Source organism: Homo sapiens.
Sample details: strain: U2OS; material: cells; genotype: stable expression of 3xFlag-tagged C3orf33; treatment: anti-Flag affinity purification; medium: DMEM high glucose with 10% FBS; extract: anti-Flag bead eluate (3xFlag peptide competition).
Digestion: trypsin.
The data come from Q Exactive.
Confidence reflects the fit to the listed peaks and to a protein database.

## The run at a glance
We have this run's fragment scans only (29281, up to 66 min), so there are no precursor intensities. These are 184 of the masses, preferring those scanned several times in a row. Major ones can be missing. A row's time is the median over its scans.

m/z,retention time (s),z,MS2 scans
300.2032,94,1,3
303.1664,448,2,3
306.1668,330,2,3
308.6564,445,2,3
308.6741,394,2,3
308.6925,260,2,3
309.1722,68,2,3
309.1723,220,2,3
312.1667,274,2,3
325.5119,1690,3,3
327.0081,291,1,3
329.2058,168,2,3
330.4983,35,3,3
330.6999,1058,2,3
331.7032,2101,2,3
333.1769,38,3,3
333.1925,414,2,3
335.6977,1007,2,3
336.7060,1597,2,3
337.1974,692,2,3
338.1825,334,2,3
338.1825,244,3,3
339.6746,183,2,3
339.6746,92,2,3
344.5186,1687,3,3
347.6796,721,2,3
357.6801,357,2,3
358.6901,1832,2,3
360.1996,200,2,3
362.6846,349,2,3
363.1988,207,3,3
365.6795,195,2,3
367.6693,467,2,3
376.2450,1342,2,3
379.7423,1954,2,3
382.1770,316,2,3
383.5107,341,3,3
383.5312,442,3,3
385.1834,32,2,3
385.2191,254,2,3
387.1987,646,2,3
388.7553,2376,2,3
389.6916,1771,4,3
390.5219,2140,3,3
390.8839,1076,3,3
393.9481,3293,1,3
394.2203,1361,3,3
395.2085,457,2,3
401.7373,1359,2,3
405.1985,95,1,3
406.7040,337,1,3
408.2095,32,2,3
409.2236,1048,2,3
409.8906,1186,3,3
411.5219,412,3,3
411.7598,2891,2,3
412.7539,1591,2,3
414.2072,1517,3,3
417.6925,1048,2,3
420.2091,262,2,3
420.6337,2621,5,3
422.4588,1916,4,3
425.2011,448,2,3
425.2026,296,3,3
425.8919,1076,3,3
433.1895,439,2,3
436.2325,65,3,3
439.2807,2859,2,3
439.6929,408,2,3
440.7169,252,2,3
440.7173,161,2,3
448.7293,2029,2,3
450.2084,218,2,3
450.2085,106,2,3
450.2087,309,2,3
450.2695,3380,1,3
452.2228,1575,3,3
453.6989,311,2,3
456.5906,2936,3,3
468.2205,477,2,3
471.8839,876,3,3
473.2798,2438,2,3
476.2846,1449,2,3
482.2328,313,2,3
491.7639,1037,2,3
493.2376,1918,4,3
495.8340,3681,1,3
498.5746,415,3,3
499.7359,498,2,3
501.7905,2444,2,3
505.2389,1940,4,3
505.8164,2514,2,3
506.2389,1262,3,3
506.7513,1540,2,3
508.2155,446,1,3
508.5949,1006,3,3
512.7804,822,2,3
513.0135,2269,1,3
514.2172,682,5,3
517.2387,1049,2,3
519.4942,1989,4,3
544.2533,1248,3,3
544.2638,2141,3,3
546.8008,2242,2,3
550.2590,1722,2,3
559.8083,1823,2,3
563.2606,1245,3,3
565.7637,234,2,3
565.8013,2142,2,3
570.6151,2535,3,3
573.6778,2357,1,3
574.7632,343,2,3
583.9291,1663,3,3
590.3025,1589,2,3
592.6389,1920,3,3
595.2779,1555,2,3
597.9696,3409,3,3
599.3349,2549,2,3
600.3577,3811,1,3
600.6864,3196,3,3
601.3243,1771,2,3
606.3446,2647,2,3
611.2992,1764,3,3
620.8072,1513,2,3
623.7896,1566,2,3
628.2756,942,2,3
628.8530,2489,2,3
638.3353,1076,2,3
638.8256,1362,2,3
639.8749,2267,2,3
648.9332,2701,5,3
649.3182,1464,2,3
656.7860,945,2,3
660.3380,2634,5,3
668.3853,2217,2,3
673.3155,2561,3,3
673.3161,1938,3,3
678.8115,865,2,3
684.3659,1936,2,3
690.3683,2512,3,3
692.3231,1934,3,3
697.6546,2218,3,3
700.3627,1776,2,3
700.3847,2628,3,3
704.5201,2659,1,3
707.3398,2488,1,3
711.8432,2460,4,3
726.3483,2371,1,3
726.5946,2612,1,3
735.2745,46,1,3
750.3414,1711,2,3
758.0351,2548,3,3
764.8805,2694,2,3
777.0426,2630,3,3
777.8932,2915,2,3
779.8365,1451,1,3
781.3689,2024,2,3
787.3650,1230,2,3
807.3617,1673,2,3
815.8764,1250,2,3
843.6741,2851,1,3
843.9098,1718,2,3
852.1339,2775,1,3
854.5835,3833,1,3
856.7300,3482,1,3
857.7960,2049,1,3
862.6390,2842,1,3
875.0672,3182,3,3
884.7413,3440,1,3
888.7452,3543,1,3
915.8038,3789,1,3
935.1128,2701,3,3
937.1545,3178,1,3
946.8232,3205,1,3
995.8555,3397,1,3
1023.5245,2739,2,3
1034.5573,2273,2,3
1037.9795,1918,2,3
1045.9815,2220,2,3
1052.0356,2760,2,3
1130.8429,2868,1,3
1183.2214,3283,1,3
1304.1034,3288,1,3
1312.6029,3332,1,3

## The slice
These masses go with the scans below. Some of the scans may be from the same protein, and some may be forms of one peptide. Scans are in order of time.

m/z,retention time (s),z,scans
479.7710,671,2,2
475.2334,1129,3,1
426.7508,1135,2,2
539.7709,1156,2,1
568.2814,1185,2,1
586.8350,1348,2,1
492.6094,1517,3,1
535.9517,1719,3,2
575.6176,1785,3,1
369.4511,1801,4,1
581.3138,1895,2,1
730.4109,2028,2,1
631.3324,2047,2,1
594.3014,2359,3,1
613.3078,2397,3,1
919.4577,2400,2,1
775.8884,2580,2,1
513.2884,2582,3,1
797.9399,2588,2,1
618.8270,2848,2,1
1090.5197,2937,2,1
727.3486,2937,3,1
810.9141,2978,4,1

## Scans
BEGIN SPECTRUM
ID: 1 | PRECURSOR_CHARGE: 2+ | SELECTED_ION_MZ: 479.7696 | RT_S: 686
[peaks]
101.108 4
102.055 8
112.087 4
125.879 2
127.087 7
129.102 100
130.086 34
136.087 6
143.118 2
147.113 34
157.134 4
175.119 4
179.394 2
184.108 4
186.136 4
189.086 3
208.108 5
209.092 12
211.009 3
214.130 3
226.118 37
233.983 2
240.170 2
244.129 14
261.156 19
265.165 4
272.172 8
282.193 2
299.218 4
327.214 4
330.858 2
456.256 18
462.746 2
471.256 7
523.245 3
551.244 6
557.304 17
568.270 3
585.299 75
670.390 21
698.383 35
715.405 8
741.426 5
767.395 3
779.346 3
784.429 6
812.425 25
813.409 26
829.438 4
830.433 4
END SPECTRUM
Assignments:
147.11 y1
261.16 y2
214.13 b1
327.21 b2
456.26 b3
585.30 b4
698.38 b5
812.43 b6
129.10 y1-H2O
130.09 y1-NH3
244.13 y2-NH3
568.27 b4-NH3
186.14 a1
299.22 a2
557.30 a4
670.39 a5
784.43 a6
471.26 prec-NH3(2+)
101.11 Imm-K
102.06 Imm-E
112.09 Imm-R-NH3
Match: [Carbamidomethyl]-RIEELNK - 85%; another sequence or form - 15%
From: Metastasis-associated protein MTA1 (MTA1, Q13330) (or a close relative)

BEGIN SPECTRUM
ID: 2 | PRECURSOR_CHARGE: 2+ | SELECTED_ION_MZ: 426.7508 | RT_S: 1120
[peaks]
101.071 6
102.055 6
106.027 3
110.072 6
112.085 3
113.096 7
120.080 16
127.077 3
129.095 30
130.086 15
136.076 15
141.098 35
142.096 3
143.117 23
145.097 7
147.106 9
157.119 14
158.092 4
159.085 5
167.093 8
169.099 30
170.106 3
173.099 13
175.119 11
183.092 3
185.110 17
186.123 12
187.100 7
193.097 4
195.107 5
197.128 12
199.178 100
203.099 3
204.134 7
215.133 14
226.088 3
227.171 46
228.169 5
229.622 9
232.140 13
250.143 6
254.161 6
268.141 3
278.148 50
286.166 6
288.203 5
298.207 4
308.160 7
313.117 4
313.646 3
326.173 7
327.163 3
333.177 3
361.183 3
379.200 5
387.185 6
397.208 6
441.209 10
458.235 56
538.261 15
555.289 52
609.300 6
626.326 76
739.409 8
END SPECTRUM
Assignments:
175.12 y1
361.18 y2
458.24 y3
555.29 y4
278.15 y4(2+)
626.33 y5
739.41 y6
158.09 y1-NH3
441.21 y3-NH3
538.26 y4-NH3
609.30 y5-NH3
199.18 a2
169.10 internal AP
Match: IIAPPE[Carbamidomethyl]R - 75%; another sequence or form - 25%
From: Actin, cytoplasmic 2 (ACTG1, P63261) (or a close relative), if the peptide is right

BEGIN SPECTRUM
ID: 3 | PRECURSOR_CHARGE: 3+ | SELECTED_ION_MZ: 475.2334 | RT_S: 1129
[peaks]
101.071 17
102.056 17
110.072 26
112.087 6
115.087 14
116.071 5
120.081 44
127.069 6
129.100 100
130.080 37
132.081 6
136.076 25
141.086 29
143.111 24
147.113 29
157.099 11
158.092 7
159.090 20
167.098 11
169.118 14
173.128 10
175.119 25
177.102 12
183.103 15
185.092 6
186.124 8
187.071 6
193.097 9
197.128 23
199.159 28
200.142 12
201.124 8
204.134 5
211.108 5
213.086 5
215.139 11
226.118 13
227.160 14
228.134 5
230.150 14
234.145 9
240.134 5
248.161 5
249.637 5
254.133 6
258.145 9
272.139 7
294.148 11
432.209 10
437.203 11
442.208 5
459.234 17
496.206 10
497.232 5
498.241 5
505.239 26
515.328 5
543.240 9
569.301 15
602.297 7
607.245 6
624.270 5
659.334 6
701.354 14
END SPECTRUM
Assignments:
147.11 y1
294.15 y2
496.21 y4
624.27 y5
186.12 b1
167.10 b2(2+)
505.24 b4
602.30 b5
701.35 b6
129.10 y1-H2O
230.15 y2-CH4SO
432.21 y4-CH4SO
607.25 y5-NH3
659.33 y6-CH4SO
158.09 b2-H2O(2+)
101.07 Imm-Q
120.08 Imm-F
Match: [Carbamidomethyl]-KFGDPVVQSDM[Oxidation]K - 50%; K[Carbamidomethyl]FGDPVVQSDM[Oxidation]K - 20%; KFGD[Carbamidomethyl]PVVQSDM[Oxidation]K - 5%; another sequence or form - 25%
The doubt is over which residue is modified.
From: Heat shock 70 kDa protein 1A (HSPA1A, P0DMV8), if the peptide is right

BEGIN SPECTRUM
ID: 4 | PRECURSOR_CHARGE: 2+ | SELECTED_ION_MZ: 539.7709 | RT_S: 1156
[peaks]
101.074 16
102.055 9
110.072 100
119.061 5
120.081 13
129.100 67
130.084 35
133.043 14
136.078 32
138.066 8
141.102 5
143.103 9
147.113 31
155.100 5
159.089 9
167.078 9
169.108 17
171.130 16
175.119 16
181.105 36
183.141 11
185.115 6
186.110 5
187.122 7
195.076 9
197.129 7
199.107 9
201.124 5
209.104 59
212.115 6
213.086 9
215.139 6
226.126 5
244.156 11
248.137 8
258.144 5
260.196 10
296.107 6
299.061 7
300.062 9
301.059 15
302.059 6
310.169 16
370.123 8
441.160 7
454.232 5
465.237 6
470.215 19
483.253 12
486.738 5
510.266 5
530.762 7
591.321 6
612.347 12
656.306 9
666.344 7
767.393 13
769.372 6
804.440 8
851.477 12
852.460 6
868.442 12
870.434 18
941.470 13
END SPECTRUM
Assignments:
147.11 y1
470.22 y3
656.31 y5
870.43 y7
941.47 y8
209.10 b2
510.27 b5
769.37 b7
130.08 y1-NH3
591.32 b6-H2O
181.11 a2
530.76 prec-H2O(2+)
197.13 internal TL-H2O
201.12 internal LS
215.14 internal TL
110.07 Imm-H
133.04 Imm-C(cam)
136.08 Imm-Y
Match: HATLSVC[Carbamidomethyl]YK - 99%
From: Metastasis-associated protein MTA1 (MTA1, Q13330)

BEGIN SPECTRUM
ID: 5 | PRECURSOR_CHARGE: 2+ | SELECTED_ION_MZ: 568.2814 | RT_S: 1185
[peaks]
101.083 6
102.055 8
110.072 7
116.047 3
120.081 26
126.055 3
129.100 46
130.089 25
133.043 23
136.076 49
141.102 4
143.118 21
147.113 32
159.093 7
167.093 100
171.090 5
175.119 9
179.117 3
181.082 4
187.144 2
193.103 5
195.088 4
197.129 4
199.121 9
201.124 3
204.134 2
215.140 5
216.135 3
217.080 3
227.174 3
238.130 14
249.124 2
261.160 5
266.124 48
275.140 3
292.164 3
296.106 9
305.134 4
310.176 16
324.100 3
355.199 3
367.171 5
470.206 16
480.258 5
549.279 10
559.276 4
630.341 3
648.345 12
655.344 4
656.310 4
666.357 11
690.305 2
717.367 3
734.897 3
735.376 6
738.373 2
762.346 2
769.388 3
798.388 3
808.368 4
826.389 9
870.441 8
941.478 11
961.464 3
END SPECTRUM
Compared with scan 4, the neutral mass is about 57.02 Da heavier. The peaks in common include that scan's y1, y3, y5, y7 and y8. Moved by the same mass: scan 4's b2 to 266.12, b7 to 826.39.
Assignments:
147.11 y1
310.18 y2
470.21 y3
656.31 y5
769.39 y6
870.44 y7
941.48 y8
266.12 b2
367.17 b3
480.26 b4
666.36 b6
826.39 b7
129.10 y1-H2O
292.16 y2-H2O
549.28 b5-H2O
275.14 b5-H2O(2+)
648.35 b6-H2O
808.37 b7-H2O
167.09 a1
238.13 a2
798.39 a7
559.28 prec-H2O(2+)
187.14 internal TL-CO
197.13 internal TL-H2O
201.12 internal LS
215.14 internal TL
296.11 internal C[Carbamidomethyl]Y-CO
324.10 internal C[Carbamidomethyl]Y
110.07 Imm-H
133.04 Imm-C(cam)
136.08 Imm-Y
Match: H[Carbamidomethyl]ATLSVC[Carbamidomethyl]YK - 55%; [Carbamidomethyl]-HATLSVC[Carbamidomethyl]YK - 35%
The doubt is over which residue is modified.
From: Metastasis-associated protein MTA1 (MTA1, Q13330)

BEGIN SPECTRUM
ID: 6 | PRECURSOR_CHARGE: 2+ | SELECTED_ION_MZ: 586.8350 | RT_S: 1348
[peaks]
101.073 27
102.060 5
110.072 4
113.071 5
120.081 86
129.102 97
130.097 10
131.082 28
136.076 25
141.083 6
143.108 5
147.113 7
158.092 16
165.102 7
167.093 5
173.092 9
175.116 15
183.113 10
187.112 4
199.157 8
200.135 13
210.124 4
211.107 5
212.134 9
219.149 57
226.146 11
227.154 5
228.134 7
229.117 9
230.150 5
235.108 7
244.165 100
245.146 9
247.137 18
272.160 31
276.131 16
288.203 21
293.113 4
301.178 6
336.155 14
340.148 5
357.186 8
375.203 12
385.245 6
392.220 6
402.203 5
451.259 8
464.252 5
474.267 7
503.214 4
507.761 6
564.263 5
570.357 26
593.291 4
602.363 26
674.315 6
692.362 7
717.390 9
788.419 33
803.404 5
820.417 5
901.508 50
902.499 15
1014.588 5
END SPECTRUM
Assignments:
175.12 y1
288.20 y2
474.27 y4
602.36 y5
717.39 y6
788.42 y7
901.51 y8
451.26 y8(2+)
1014.59 y9
272.16 b2
385.25 b3
158.09 y1-NH3
131.08 a1
244.17 a2
Match: [Carbamidomethyl]-TLLADKGEIR - 80%; another sequence or form - 20%
From: Metastasis-associated protein MTA1 (MTA1, Q13330) (or a close relative), if the peptide is right

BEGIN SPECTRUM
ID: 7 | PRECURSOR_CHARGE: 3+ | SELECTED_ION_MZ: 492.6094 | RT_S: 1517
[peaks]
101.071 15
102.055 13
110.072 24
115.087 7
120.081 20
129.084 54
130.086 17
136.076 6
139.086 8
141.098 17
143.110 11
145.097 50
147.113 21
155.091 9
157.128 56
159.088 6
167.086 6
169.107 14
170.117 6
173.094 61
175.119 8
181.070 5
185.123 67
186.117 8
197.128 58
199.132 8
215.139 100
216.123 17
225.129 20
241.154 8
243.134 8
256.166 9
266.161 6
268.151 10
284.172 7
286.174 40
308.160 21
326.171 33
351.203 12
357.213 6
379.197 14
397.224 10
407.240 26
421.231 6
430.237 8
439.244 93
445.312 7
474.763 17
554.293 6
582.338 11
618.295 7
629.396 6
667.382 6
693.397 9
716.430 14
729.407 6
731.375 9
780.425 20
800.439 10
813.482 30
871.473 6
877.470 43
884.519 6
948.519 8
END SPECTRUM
Assignments:
147.11 y1
445.31 y3
693.40 y5
780.43 y6
439.24 y7(2+)
948.52 y8
474.76 y8(2+)
243.13 b2
130.09 y1-NH3
629.40 y5-CH4SO
716.43 y6-CH4SO
813.48 y7-CH4SO
430.24 y7-H2O(2+)
884.52 y8-CH4SO
326.17 b3-H2O
102.06 a1
215.14 a2
256.17 internal ALA
286.17 internal ITA
357.21 internal TALA
618.30 internal PSTM[Oxidation]K[Carbamidomethyl]
731.38 internal PSTM[Oxidation]K[Carbamidomethyl]I
Match: EITALAPSTM[Oxidation]K[Carbamidomethyl]IK - 75%; another sequence or form - 25%
From: Actin, cytoplasmic 2 (ACTG1, P63261) (or a close relative), if the peptide is right

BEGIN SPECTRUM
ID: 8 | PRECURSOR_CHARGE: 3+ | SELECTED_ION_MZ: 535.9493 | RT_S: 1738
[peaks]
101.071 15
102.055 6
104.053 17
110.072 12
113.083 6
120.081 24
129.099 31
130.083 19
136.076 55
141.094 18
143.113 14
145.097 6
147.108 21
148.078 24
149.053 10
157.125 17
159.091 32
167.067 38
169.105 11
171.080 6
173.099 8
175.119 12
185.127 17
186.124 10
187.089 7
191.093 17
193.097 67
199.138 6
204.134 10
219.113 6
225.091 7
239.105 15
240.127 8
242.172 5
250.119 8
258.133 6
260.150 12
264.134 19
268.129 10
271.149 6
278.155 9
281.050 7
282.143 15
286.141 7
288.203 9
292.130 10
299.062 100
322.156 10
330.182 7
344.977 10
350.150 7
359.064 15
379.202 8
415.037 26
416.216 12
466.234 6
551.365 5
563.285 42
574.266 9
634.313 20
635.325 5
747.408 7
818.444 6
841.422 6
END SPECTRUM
Assignments:
278.16 y2
379.20 y3
466.23 y4
563.29 y5
282.14 y5(2+)
747.41 y7
818.44 y8
574.27 b4
841.42 b7-H2O
101.07 Imm-Q
102.06 Imm-E
104.05 Imm-M
Match: [Carbamidomethyl]-MQKEITALAPSTMK - 35%; another sequence or form - 65%
From: Actin, cytoplasmic 2 (ACTG1, P63261) (or a close relative), if the peptide is right

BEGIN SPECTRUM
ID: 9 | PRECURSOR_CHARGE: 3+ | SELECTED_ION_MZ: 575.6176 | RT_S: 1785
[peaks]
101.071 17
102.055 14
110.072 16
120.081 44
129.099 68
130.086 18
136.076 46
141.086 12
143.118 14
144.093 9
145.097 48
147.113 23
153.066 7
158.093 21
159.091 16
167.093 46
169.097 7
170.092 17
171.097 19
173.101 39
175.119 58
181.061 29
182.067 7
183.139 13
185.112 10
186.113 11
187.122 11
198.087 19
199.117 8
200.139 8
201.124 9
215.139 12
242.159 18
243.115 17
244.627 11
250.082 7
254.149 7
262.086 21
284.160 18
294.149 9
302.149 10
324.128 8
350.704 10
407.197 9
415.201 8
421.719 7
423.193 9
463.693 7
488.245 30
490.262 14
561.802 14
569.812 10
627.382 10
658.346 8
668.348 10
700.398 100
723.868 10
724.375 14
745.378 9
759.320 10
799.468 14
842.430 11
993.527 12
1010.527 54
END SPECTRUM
Assignments:
175.12 y1
490.26 y4
700.40 y6
350.70 y6(2+)
799.47 y7
561.80 y9(2+)
668.35 y11(2+)
262.09 b2
463.69 b7(2+)
158.09 y1-NH3
723.87 y12-NH3(2+)
198.09 b2-CH4SO
101.07 Imm-Q
102.06 Imm-E
110.07 Imm-H
724.38 y12-NH3(2+) 13C
Match: NM[Oxidation]QNVEH[Carbamidomethyl]VPLSLDR - 65%; NM[Oxidation]QNVE[Carbamidomethyl]HVPLSLDR - 10%; another sequence or form - 25%
The doubt is over which residue is modified.
From: Proteasome subunit beta type-1 (PSMB1, P20618), if the peptide is right

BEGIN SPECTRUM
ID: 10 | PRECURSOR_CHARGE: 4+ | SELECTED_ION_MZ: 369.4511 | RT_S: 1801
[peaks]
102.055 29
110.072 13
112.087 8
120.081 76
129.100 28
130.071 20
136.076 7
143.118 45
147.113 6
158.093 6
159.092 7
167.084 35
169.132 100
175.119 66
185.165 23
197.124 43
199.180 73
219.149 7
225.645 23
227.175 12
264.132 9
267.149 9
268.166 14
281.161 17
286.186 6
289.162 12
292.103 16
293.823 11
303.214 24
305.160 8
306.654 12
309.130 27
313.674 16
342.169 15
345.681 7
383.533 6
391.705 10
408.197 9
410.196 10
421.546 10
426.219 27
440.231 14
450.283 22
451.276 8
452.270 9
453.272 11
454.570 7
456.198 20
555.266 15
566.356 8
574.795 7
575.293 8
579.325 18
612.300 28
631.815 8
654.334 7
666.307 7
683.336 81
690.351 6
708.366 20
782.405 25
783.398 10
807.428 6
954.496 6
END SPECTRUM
Assignments:
175.12 y1
303.21 y2
450.28 y3
225.65 y3(2+)
579.33 y4
708.37 y5
807.43 y6
954.50 y7
574.80 y8(2+)
383.53 y8(3+)
631.82 y9(2+)
421.55 y9(3+)
454.57 y10(3+)
158.09 y1-NH3
286.19 y2-NH3
281.16 y4-H2O(2+)
690.35 y5-H2O
345.68 y5-H2O(2+)
185.17 a2
408.20 internal VNH[Carbamidomethyl]
456.20 internal NH[Carbamidomethyl]F
555.27 internal VNH[Carbamidomethyl]F
102.06 Imm-E
110.07 Imm-H
112.09 Imm-R-NH3
120.08 Imm-F
575.29 y8(2+) 13C
Match: LVNH[Carbamidomethyl]FVEEFKR - 85%; another sequence or form - 15%
From: Heat shock 70 kDa protein 1A (HSPA1A, P0DMV8)

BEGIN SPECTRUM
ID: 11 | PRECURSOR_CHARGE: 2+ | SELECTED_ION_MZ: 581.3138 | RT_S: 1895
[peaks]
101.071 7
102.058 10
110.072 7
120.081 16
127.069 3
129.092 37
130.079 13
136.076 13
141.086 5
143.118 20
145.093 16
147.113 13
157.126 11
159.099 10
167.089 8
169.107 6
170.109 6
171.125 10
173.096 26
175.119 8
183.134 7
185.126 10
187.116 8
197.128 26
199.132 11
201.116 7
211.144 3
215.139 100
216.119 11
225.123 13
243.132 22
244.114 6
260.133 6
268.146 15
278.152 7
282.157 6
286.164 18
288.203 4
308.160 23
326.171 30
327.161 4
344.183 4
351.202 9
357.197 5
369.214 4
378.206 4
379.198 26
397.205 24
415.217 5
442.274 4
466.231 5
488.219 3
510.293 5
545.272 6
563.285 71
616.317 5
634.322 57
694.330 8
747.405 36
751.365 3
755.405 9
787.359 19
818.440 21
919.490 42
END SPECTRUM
Assignments:
147.11 y1
278.15 y2
379.20 y3
466.23 y4
563.29 y5
634.32 y6
747.41 y7
818.44 y8
919.49 y9
243.13 b2
344.18 b3
415.22 b4
545.27 y5-H2O
616.32 y6-H2O
225.12 b2-H2O
326.17 b3-H2O
397.21 b4-H2O
510.29 b5-H2O
215.14 a2
369.21 internal LAPS
Match: EITALAPSTMK - 99%
From: Actin, cytoplasmic 2 (ACTG1, P63261) (or a close relative)

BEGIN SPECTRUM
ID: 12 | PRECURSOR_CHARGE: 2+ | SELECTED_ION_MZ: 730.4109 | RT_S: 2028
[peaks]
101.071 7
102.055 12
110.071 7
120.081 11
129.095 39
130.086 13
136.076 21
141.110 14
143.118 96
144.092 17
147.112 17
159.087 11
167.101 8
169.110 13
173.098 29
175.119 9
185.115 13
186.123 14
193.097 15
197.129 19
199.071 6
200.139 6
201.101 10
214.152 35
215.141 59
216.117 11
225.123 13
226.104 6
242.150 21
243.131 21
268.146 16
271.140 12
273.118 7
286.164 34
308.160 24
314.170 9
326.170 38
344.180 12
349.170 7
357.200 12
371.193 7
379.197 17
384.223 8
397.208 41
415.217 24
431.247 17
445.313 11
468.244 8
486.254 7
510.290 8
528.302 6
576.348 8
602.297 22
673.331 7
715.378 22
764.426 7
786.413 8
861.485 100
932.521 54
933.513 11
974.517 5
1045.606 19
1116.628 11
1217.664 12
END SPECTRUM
Compared with scan 11, the neutral mass is about 298.19 Da heavier. The peaks in common include that scan's b2, b3, b4 and y1. Moved by the same mass: scan 11's y2 to 576.35 (y4 here), y4 to 764.43 (y6 here), y5 to 861.49 (y7 here), y6 to 932.52 (y8 here), y7 to 1045.61 (y9 here).
Assignments:
147.11 y1
445.31 y3
576.35 y4
764.43 y6
861.49 y7
431.25 y7(2+)
932.52 y8
1045.61 y9
1116.63 y10
243.13 b2
344.18 b3
415.22 b4
528.30 b5
130.09 y1-NH3
225.12 b2-H2O
326.17 b3-H2O
397.21 b4-H2O
510.29 b5-H2O
102.06 a1
215.14 a2
602.30 internal PSTMK[Carbamidomethyl]
715.38 internal PSTMK[Carbamidomethyl]I
Match: EITALAPSTMK[Carbamidomethyl]IK - 70%; another sequence or form - 30%
From: Actin, cytoplasmic 2 (ACTG1, P63261) (or a close relative), if the peptide is right

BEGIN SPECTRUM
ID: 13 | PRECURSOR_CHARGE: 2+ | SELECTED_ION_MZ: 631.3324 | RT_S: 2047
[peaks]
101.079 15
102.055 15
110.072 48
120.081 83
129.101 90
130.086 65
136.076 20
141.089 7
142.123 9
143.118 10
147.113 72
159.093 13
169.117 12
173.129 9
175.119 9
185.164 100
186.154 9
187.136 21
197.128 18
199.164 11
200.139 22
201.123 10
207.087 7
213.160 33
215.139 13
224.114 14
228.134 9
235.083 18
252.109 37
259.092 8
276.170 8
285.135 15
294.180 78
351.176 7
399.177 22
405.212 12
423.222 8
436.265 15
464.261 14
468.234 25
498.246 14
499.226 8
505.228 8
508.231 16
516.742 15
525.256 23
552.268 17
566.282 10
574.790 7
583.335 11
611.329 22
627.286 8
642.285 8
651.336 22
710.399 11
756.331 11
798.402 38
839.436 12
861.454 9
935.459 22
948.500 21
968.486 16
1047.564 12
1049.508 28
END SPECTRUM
Assignments:
147.11 y1
294.18 y2
423.22 y3
552.27 y4
651.34 y5
798.40 y6
935.46 y7
468.23 y7(2+)
1049.51 y8
525.26 y8(2+)
574.79 y9(2+)
213.16 b2
464.26 b4
611.33 b5
710.40 b6
839.44 b7
968.49 b8
129.10 y1-H2O
130.09 y1-NH3
276.17 y2-H2O
405.21 y3-H2O
516.74 y8-NH3(2+)
566.28 y9-NH3(2+)
185.16 a2
436.27 a4
583.34 a5
224.11 internal NH-CO
252.11 internal NH
259.09 internal EE
285.14 internal HF
351.18 internal VNH
399.18 internal NHF
498.25 internal VNHF
505.23 internal FVEE
102.06 Imm-E
110.07 Imm-H
120.08 Imm-F
Match: LVNHFVEEFK - 99%
From: Heat shock 70 kDa protein 1A (HSPA1A, P0DMV8)

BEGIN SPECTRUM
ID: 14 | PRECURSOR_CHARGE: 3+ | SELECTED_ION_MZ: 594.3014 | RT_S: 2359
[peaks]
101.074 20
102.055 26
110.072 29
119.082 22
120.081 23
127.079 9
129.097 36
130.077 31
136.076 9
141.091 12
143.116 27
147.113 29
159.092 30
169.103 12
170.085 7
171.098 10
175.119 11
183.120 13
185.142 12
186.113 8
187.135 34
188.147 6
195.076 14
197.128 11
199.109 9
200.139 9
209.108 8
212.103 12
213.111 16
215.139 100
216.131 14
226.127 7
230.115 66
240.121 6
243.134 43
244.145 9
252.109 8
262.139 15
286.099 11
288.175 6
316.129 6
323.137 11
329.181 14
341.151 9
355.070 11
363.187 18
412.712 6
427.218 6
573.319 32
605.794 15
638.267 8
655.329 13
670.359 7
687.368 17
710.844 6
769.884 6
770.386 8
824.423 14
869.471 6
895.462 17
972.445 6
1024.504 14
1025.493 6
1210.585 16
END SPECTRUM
Assignments:
147.11 y1
262.14 y2
363.19 y3
573.32 y5
687.37 y6
824.42 y7
412.71 y7(2+)
895.46 y8
1024.50 y9
1210.59 y10
605.79 y10(2+)
655.33 y11(2+)
769.88 y13(2+)
243.13 b2
710.84 y12-NH3(2+)
215.14 a2
212.10 internal NP
230.12 internal TQ
252.11 internal HN
316.13 internal WE
329.18 internal TQV
427.22 internal PLTD
102.06 Imm-E
110.07 Imm-H
159.09 Imm-W
770.39 y13(2+) 13C
Match: LETQVWEAHNPLTDK - 99%
From: Metastasis-associated protein MTA1 (MTA1, Q13330)

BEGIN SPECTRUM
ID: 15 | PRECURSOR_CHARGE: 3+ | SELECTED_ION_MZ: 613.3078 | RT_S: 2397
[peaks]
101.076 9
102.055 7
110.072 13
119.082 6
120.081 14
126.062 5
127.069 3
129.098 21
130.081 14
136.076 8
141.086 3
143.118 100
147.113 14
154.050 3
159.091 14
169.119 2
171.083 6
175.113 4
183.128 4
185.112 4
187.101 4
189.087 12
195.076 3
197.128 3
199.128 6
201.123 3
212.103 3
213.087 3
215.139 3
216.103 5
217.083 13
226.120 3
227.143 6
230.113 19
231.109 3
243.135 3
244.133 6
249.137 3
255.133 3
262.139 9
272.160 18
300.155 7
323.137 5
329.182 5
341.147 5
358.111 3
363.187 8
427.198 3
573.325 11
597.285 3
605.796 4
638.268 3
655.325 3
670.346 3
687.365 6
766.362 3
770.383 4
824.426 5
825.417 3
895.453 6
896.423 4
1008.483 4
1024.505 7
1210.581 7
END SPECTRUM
Compared with scan 14, this peptide measures about 57.02 Da heavier. The peaks in common include that scan's y5, y6, y7, y8, y9, y10, y10(2+) and y11(2+). Shifted by that mass: that scan's b2 to 300.16.
Assignments:
147.11 y1
262.14 y2
363.19 y3
573.33 y5
687.37 y6
824.43 y7
895.45 y8
1024.51 y9
1210.58 y10
605.80 y10(2+)
655.33 y11(2+)
300.16 b2
670.35 y6-NH3
597.29 y10-NH3(2+)
143.12 a1
272.16 a2
189.09 internal TD-CO
197.13 internal LT-H2O
212.10 internal NP
215.14 internal LT
217.08 internal TD
230.11 internal TQ
329.18 internal TQV
102.06 Imm-E
110.07 Imm-H
159.09 Imm-W
Match: [Carbamidomethyl]-LETQVWEAHNPLTDK - 65%; LE[Carbamidomethyl]TQVWEAHNPLTDK - 5%; another sequence or form - 30%
The doubt is over which residue is modified.
From: Metastasis-associated protein MTA1 (MTA1, Q13330), if the peptide is right

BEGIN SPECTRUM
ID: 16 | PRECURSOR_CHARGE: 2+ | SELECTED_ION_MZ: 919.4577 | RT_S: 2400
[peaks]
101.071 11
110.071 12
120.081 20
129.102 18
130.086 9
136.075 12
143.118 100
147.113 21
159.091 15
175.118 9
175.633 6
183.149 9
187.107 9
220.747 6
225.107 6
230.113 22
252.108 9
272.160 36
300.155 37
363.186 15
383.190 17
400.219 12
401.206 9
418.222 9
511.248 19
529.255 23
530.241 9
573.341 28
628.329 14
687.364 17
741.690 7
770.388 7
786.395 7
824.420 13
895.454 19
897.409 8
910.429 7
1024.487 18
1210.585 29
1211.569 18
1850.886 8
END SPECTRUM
Compared with scan 14, the neutral mass is about 57.02 Da heavier. Recurring here: that scan's y1, y3, y6, y7, y8, y9 and y10. Moved by the same mass: that scan's b2 to 300.16.
Assignments:
147.11 y1
363.19 y3
687.36 y6
824.42 y7
895.45 y8
1024.49 y9
1210.59 y10
300.16 b2
401.21 b3
529.26 b4
628.33 b5
129.10 y1-H2O
130.09 y1-NH3
383.19 b3-H2O
511.25 b4-H2O
143.12 a1
272.16 a2
230.11 internal TQ
252.11 internal HN
101.07 Imm-Q
110.07 Imm-H
159.09 Imm-W
Match: [Carbamidomethyl]-LETQVWEAHNPLTDK - 70%; LE[Carbamidomethyl]TQVWEAHNPLTDK - 5%; another sequence or form - 25%
The doubt is over which residue is modified.
From: Metastasis-associated protein MTA1 (MTA1, Q13330), if the peptide is right

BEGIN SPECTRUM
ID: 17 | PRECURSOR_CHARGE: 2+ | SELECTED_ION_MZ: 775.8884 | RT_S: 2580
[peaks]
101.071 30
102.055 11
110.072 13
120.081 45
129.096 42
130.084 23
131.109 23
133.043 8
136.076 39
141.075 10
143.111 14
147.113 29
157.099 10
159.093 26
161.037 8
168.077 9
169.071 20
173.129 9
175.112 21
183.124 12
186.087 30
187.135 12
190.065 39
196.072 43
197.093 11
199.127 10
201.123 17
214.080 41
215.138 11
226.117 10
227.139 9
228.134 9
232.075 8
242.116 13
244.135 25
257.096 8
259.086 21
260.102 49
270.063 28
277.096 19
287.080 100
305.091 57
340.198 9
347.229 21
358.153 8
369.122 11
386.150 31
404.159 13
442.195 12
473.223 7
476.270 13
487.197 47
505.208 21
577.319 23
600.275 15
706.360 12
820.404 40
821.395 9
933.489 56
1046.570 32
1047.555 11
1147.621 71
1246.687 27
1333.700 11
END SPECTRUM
Assignments:
147.11 y1
347.23 y3
476.27 y4
577.32 y5
706.36 y6
820.40 y7
933.49 y8
1046.57 y9
1147.62 y10
1246.69 y11
305.09 b2
404.16 b3
505.21 b4
130.08 y1-NH3
287.08 b2-H2O
386.15 b3-H2O
487.20 b4-H2O
600.28 b5-H2O
190.07 a1
277.10 a2
173.13 internal VT-CO
201.12 internal VT
215.14 internal TL
228.13 internal LN
102.06 Imm-E
133.04 Imm-C(cam)
Match: [Carbamidomethyl]-C[Carbamidomethyl]SVTLLNETESLK - 70%; another sequence or form - 30%
From: Metastasis-associated protein MTA1 (MTA1, Q13330), if the peptide is right

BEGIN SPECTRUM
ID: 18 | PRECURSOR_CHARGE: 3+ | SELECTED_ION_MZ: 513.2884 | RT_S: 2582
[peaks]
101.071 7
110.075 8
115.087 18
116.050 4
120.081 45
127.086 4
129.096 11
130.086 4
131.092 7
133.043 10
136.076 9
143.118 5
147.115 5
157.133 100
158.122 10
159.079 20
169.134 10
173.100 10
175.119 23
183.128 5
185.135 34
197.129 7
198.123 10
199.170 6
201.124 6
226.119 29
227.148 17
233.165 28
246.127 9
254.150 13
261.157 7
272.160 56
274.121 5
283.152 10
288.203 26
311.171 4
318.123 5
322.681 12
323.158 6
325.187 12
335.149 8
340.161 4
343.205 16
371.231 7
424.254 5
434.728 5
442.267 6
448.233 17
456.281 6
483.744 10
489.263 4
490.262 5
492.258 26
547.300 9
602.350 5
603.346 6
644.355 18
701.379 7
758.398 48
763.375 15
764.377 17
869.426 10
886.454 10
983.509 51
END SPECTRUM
Assignments:
175.12 y1
335.15 y2
448.23 y3
547.30 y4
644.36 y5
322.68 y5(2+)
701.38 y6
758.40 y7
886.45 y8
983.51 y9
492.26 y9(2+)
272.16 b3
456.28 b5
318.12 y2-NH3
869.43 y8-NH3
483.74 y9-NH3(2+)
254.15 b3-H2O
325.19 b4-H2O
157.13 a2
169.13 internal VP-CO
197.13 internal VP
198.12 internal PQ-CO
201.12 internal IS
226.12 internal PQ
246.13 internal LC[Carbamidomethyl]-CO
274.12 internal LC[Carbamidomethyl]
311.17 internal GGPV
340.16 internal PQGG
371.23 internal SALV
101.07 Imm-Q
133.04 Imm-C(cam)
Match: AISALVPQGGPVLC[Carbamidomethyl]R - 99%
From: Metastasis-associated protein MTA1 (MTA1, Q13330)

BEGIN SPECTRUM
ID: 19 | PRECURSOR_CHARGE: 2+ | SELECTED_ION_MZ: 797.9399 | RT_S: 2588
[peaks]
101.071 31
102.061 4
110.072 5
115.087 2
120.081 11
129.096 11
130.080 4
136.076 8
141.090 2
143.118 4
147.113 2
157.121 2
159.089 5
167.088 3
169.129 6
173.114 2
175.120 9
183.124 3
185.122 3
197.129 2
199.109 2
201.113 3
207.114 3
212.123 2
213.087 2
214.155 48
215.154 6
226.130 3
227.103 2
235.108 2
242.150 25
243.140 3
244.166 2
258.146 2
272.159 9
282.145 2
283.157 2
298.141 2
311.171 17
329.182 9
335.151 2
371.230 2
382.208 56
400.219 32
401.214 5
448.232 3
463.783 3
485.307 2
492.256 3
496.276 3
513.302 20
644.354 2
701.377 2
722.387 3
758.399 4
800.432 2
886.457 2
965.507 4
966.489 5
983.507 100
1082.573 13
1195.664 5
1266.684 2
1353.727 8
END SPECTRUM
Compared with scan 18, this peptide measures about 57.02 Da heavier. The peaks in common include scan 18's y2, y3, y5, y6, y7, y8, y9 and y9(2+). Shifted by that mass: scan 18's b3 to 329.18, b5 to 513.30.
Assignments:
175.12 y1
335.15 y2
448.23 y3
644.35 y5
701.38 y6
758.40 y7
886.46 y8
983.51 y9
492.26 y9(2+)
1082.57 y10
1195.66 y11
1266.68 y12
1353.73 y13
242.15 b2
329.18 b3
400.22 b4
513.30 b5
966.49 y9-NH3
311.17 b3-H2O
382.21 b4-H2O
101.07 a1
214.16 a2
485.31 a5
197.13 internal VP
272.16 internal ISA
371.23 internal SALV
Match: [Carbamidomethyl]-AISALVPQGGPVLC[Carbamidomethyl]R - 70%; another sequence or form - 30%
From: Metastasis-associated protein MTA1 (MTA1, Q13330), if the peptide is right

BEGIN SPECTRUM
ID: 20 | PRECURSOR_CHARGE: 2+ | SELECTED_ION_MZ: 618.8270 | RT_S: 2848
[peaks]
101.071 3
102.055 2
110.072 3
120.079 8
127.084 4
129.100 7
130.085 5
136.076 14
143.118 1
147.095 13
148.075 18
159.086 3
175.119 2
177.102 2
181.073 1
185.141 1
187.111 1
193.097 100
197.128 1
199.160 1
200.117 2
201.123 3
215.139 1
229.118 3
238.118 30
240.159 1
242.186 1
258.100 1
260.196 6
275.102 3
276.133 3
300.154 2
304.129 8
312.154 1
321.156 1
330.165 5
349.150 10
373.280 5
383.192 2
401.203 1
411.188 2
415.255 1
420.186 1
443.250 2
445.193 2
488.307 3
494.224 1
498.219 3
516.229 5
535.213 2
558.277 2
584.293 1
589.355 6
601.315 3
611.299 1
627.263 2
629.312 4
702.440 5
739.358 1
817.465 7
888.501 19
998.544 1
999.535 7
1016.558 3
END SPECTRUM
Assignments:
260.20 y2
373.28 y3
488.31 y4
589.36 y5
702.44 y6
817.47 y7
888.50 y8
1016.56 y9
349.15 b2
420.19 b3
535.21 b4
130.09 y1-NH3
242.19 y2-H2O
998.54 y9-H2O
999.54 y9-NH3
193.10 a1
321.16 a2
197.13 internal IT-H2O
201.12 internal DI-CO
215.14 internal IT
229.12 internal DI
300.15 internal ADI
312.15 internal DIT-H2O
330.17 internal DIT
401.20 internal ADIT
443.25 internal ITDL
445.19 internal DITD
101.07 Imm-Q
136.08 Imm-Y
Match: [Carbamidomethyl]-YQADITDLLK - 90%
From: Metastasis-associated protein MTA1 (MTA1, Q13330)

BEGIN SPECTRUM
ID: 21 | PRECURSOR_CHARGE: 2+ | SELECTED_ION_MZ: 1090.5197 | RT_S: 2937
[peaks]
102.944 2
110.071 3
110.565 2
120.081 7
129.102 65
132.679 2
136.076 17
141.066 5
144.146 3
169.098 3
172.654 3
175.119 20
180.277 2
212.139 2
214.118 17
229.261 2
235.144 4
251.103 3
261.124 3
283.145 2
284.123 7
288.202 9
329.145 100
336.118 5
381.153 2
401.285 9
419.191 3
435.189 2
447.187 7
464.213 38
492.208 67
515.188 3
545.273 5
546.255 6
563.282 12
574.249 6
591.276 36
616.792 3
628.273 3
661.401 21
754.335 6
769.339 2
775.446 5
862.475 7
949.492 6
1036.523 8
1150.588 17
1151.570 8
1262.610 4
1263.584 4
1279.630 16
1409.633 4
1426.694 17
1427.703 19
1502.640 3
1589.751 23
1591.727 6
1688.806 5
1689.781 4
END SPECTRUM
Assignments:
175.12 y1
288.20 y2
401.29 y3
661.40 y5
775.45 y6
862.48 y7
1150.59 y10
1279.63 y11
1426.69 y12
1589.75 y13
1688.81 y14
214.12 b2
329.15 b3
492.21 b4
591.28 b5
754.34 b6
1262.61 y11-NH3
129.10 a1
464.21 a4
563.28 a5
261.12 internal PY
336.12 internal GDY
435.19 internal GDYV
120.08 Imm-F
136.08 Imm-Y
1427.70 y12 13C
Match: [Carbamidomethyl]-VGDYVYFENSSSNPYLIR - 75%; another sequence or form - 25%
From: Metastasis-associated protein MTA1 (MTA1, Q13330) (or a close relative), if the peptide is right

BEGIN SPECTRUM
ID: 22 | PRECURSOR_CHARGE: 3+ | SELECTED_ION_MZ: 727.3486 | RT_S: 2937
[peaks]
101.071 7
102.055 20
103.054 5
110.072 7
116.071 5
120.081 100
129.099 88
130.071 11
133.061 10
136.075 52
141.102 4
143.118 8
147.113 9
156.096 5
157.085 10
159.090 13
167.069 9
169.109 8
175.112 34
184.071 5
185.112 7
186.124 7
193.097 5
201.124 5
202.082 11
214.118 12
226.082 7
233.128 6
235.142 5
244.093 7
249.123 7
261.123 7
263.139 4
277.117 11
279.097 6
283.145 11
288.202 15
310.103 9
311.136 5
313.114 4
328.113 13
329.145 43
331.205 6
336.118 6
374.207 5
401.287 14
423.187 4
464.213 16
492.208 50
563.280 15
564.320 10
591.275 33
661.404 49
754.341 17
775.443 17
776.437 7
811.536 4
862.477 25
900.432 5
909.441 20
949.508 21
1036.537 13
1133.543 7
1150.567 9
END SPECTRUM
Assignments:
288.20 y2
401.29 y3
661.40 y5
331.21 y5(2+)
775.44 y6
862.48 y7
949.51 y8
1036.54 y9
214.12 b2
329.15 b3
492.21 b4
591.28 b5
754.34 b6
311.14 b3-H2O
186.12 a2
464.21 a4
563.28 a5
184.07 internal NS-H2O
202.08 internal NS
226.08 internal EN-H2O
233.13 internal PY-CO
235.14 internal YV-CO
244.09 internal EN
249.12 internal FE-CO
261.12 internal PY
263.14 internal YV
277.12 internal FE
279.10 internal DY
336.12 internal GDY
374.21 internal PYL
102.06 Imm-E
120.08 Imm-F
136.08 Imm-Y
Match: [Carbamidomethyl]-VGDYVYFENSSSNPYLIR - 75%; another sequence or form - 25%
From: Metastasis-associated protein MTA1 (MTA1, Q13330) (or a close relative), if the peptide is right

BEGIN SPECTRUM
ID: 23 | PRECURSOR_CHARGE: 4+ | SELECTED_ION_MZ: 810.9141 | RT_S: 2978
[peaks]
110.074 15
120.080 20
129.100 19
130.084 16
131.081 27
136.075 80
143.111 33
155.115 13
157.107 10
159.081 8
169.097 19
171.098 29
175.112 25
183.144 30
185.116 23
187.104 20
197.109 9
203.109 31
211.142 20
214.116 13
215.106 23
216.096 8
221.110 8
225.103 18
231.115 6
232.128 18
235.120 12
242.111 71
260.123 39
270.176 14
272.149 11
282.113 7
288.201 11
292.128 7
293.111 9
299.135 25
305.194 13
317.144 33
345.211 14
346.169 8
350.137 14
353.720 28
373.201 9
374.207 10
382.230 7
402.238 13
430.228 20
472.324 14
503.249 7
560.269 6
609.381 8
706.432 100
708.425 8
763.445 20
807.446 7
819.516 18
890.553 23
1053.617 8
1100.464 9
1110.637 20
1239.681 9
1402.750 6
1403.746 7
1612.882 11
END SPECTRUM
Assignments:
288.20 y2
472.32 y4
609.38 y5
305.19 y5(2+)
706.43 y6
353.72 y6(2+)
819.52 y7
890.55 y8
1053.62 y9
1110.64 y10
1239.68 y11
1402.75 y12
1612.88 y14
260.12 b2
317.14 b3
430.23 b4
157.11 y1-H2O
242.11 b2-H2O
299.14 b3-H2O
131.08 a1
232.13 a2
211.14 internal PI
231.12 internal VM
235.12 internal PH
292.13 internal GYA
293.11 internal YE
374.21 internal PIY
503.25 internal PIYE
560.27 internal PIYEG
136.08 Imm-Y
1403.75 y12 13C
Match: [Carbamidomethyl]-TTGIVMDSGDGVTHTVPIYEGYALPHAILR - 40%; another sequence or form - 60%
From: Actin, cytoplasmic 2 (ACTG1, P63261) (or a close relative), if the peptide is right

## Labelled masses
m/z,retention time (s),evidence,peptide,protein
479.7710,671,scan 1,[Carbamidomethyl]-RIEELNK,MTA1 (or a close relative)
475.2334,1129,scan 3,[Carbamidomethyl]-KFGDPVVQSDM[Oxidation]K (only a guess),"HSPA1A, if the peptide is right"
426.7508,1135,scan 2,IIAPPE[Carbamidomethyl]R (uncertain),"ACTG1 (or a close relative), if the peptide is right"
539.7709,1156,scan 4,HATLSVC[Carbamidomethyl]YK,MTA1
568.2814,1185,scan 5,H[Carbamidomethyl]ATLSVC[Carbamidomethyl]YK (site uncertain),MTA1
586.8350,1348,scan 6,[Carbamidomethyl]-TLLADKGEIR (uncertain),"MTA1 (or a close relative), if the peptide is right"
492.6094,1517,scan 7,EITALAPSTM[Oxidation]K[Carbamidomethyl]IK (uncertain),"ACTG1 (or a close relative), if the peptide is right"
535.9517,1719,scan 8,[Carbamidomethyl]-MQKEITALAPSTMK (only a guess),"ACTG1 (or a close relative), if the peptide is right"
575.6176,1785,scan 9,NM[Oxidation]QNVEH[Carbamidomethyl]VPLSLDR (uncertain),"PSMB1, if the peptide is right"
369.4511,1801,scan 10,LVNH[Carbamidomethyl]FVEEFKR,HSPA1A
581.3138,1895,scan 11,EITALAPSTMK,ACTG1 (or a close relative)
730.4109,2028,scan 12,EITALAPSTMK[Carbamidomethyl]IK (uncertain),"ACTG1 (or a close relative), if the peptide is right"
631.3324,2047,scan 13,LVNHFVEEFK,HSPA1A
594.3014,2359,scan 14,LETQVWEAHNPLTDK,MTA1
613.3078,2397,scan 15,[Carbamidomethyl]-LETQVWEAHNPLTDK (uncertain),"MTA1, if the peptide is right"
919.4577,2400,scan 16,[Carbamidomethyl]-LETQVWEAHNPLTDK (uncertain),"MTA1, if the peptide is right"
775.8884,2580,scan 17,[Carbamidomethyl]-C[Carbamidomethyl]SVTLLNETESLK (uncertain),"MTA1, if the peptide is right"
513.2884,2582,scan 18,AISALVPQGGPVLC[Carbamidomethyl]R,MTA1
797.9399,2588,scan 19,[Carbamidomethyl]-AISALVPQGGPVLC[Carbamidomethyl]R (uncertain),"MTA1, if the peptide is right"
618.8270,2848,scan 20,[Carbamidomethyl]-YQADITDLLK,MTA1
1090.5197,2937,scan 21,[Carbamidomethyl]-VGDYVYFENSSSNPYLIR (uncertain),"MTA1 (or a close relative), if the peptide is right"
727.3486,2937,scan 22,[Carbamidomethyl]-VGDYVYFENSSSNPYLIR (uncertain),"MTA1 (or a close relative), if the peptide is right"
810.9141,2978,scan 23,[Carbamidomethyl]-TTGIVMDSGDGVTHTVPIYEGYALPHAILR (only a guess),"ACTG1 (or a close relative), if the peptide is right"

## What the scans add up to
- Scans 1, 4, 5, 14, 18 and 20: 5 peptides of Metastasis-associated protein MTA1 (MTA1, Q13330). These scans cover residues 26-32, 62-70, 173-182, 194-208 and 268-282 of its 715 residues. 1 of the peptides could also come from a close relative. Scans 6, 15, 16, 17, 19, 21 and 22 may belong here too.
- Scans 10 and 13: 2 peptides of Heat shock 70 kDa protein 1A (HSPA1A, P0DMV8). These scans cover residues 237-247 of its 641 residues. Scan 3 may belong here too.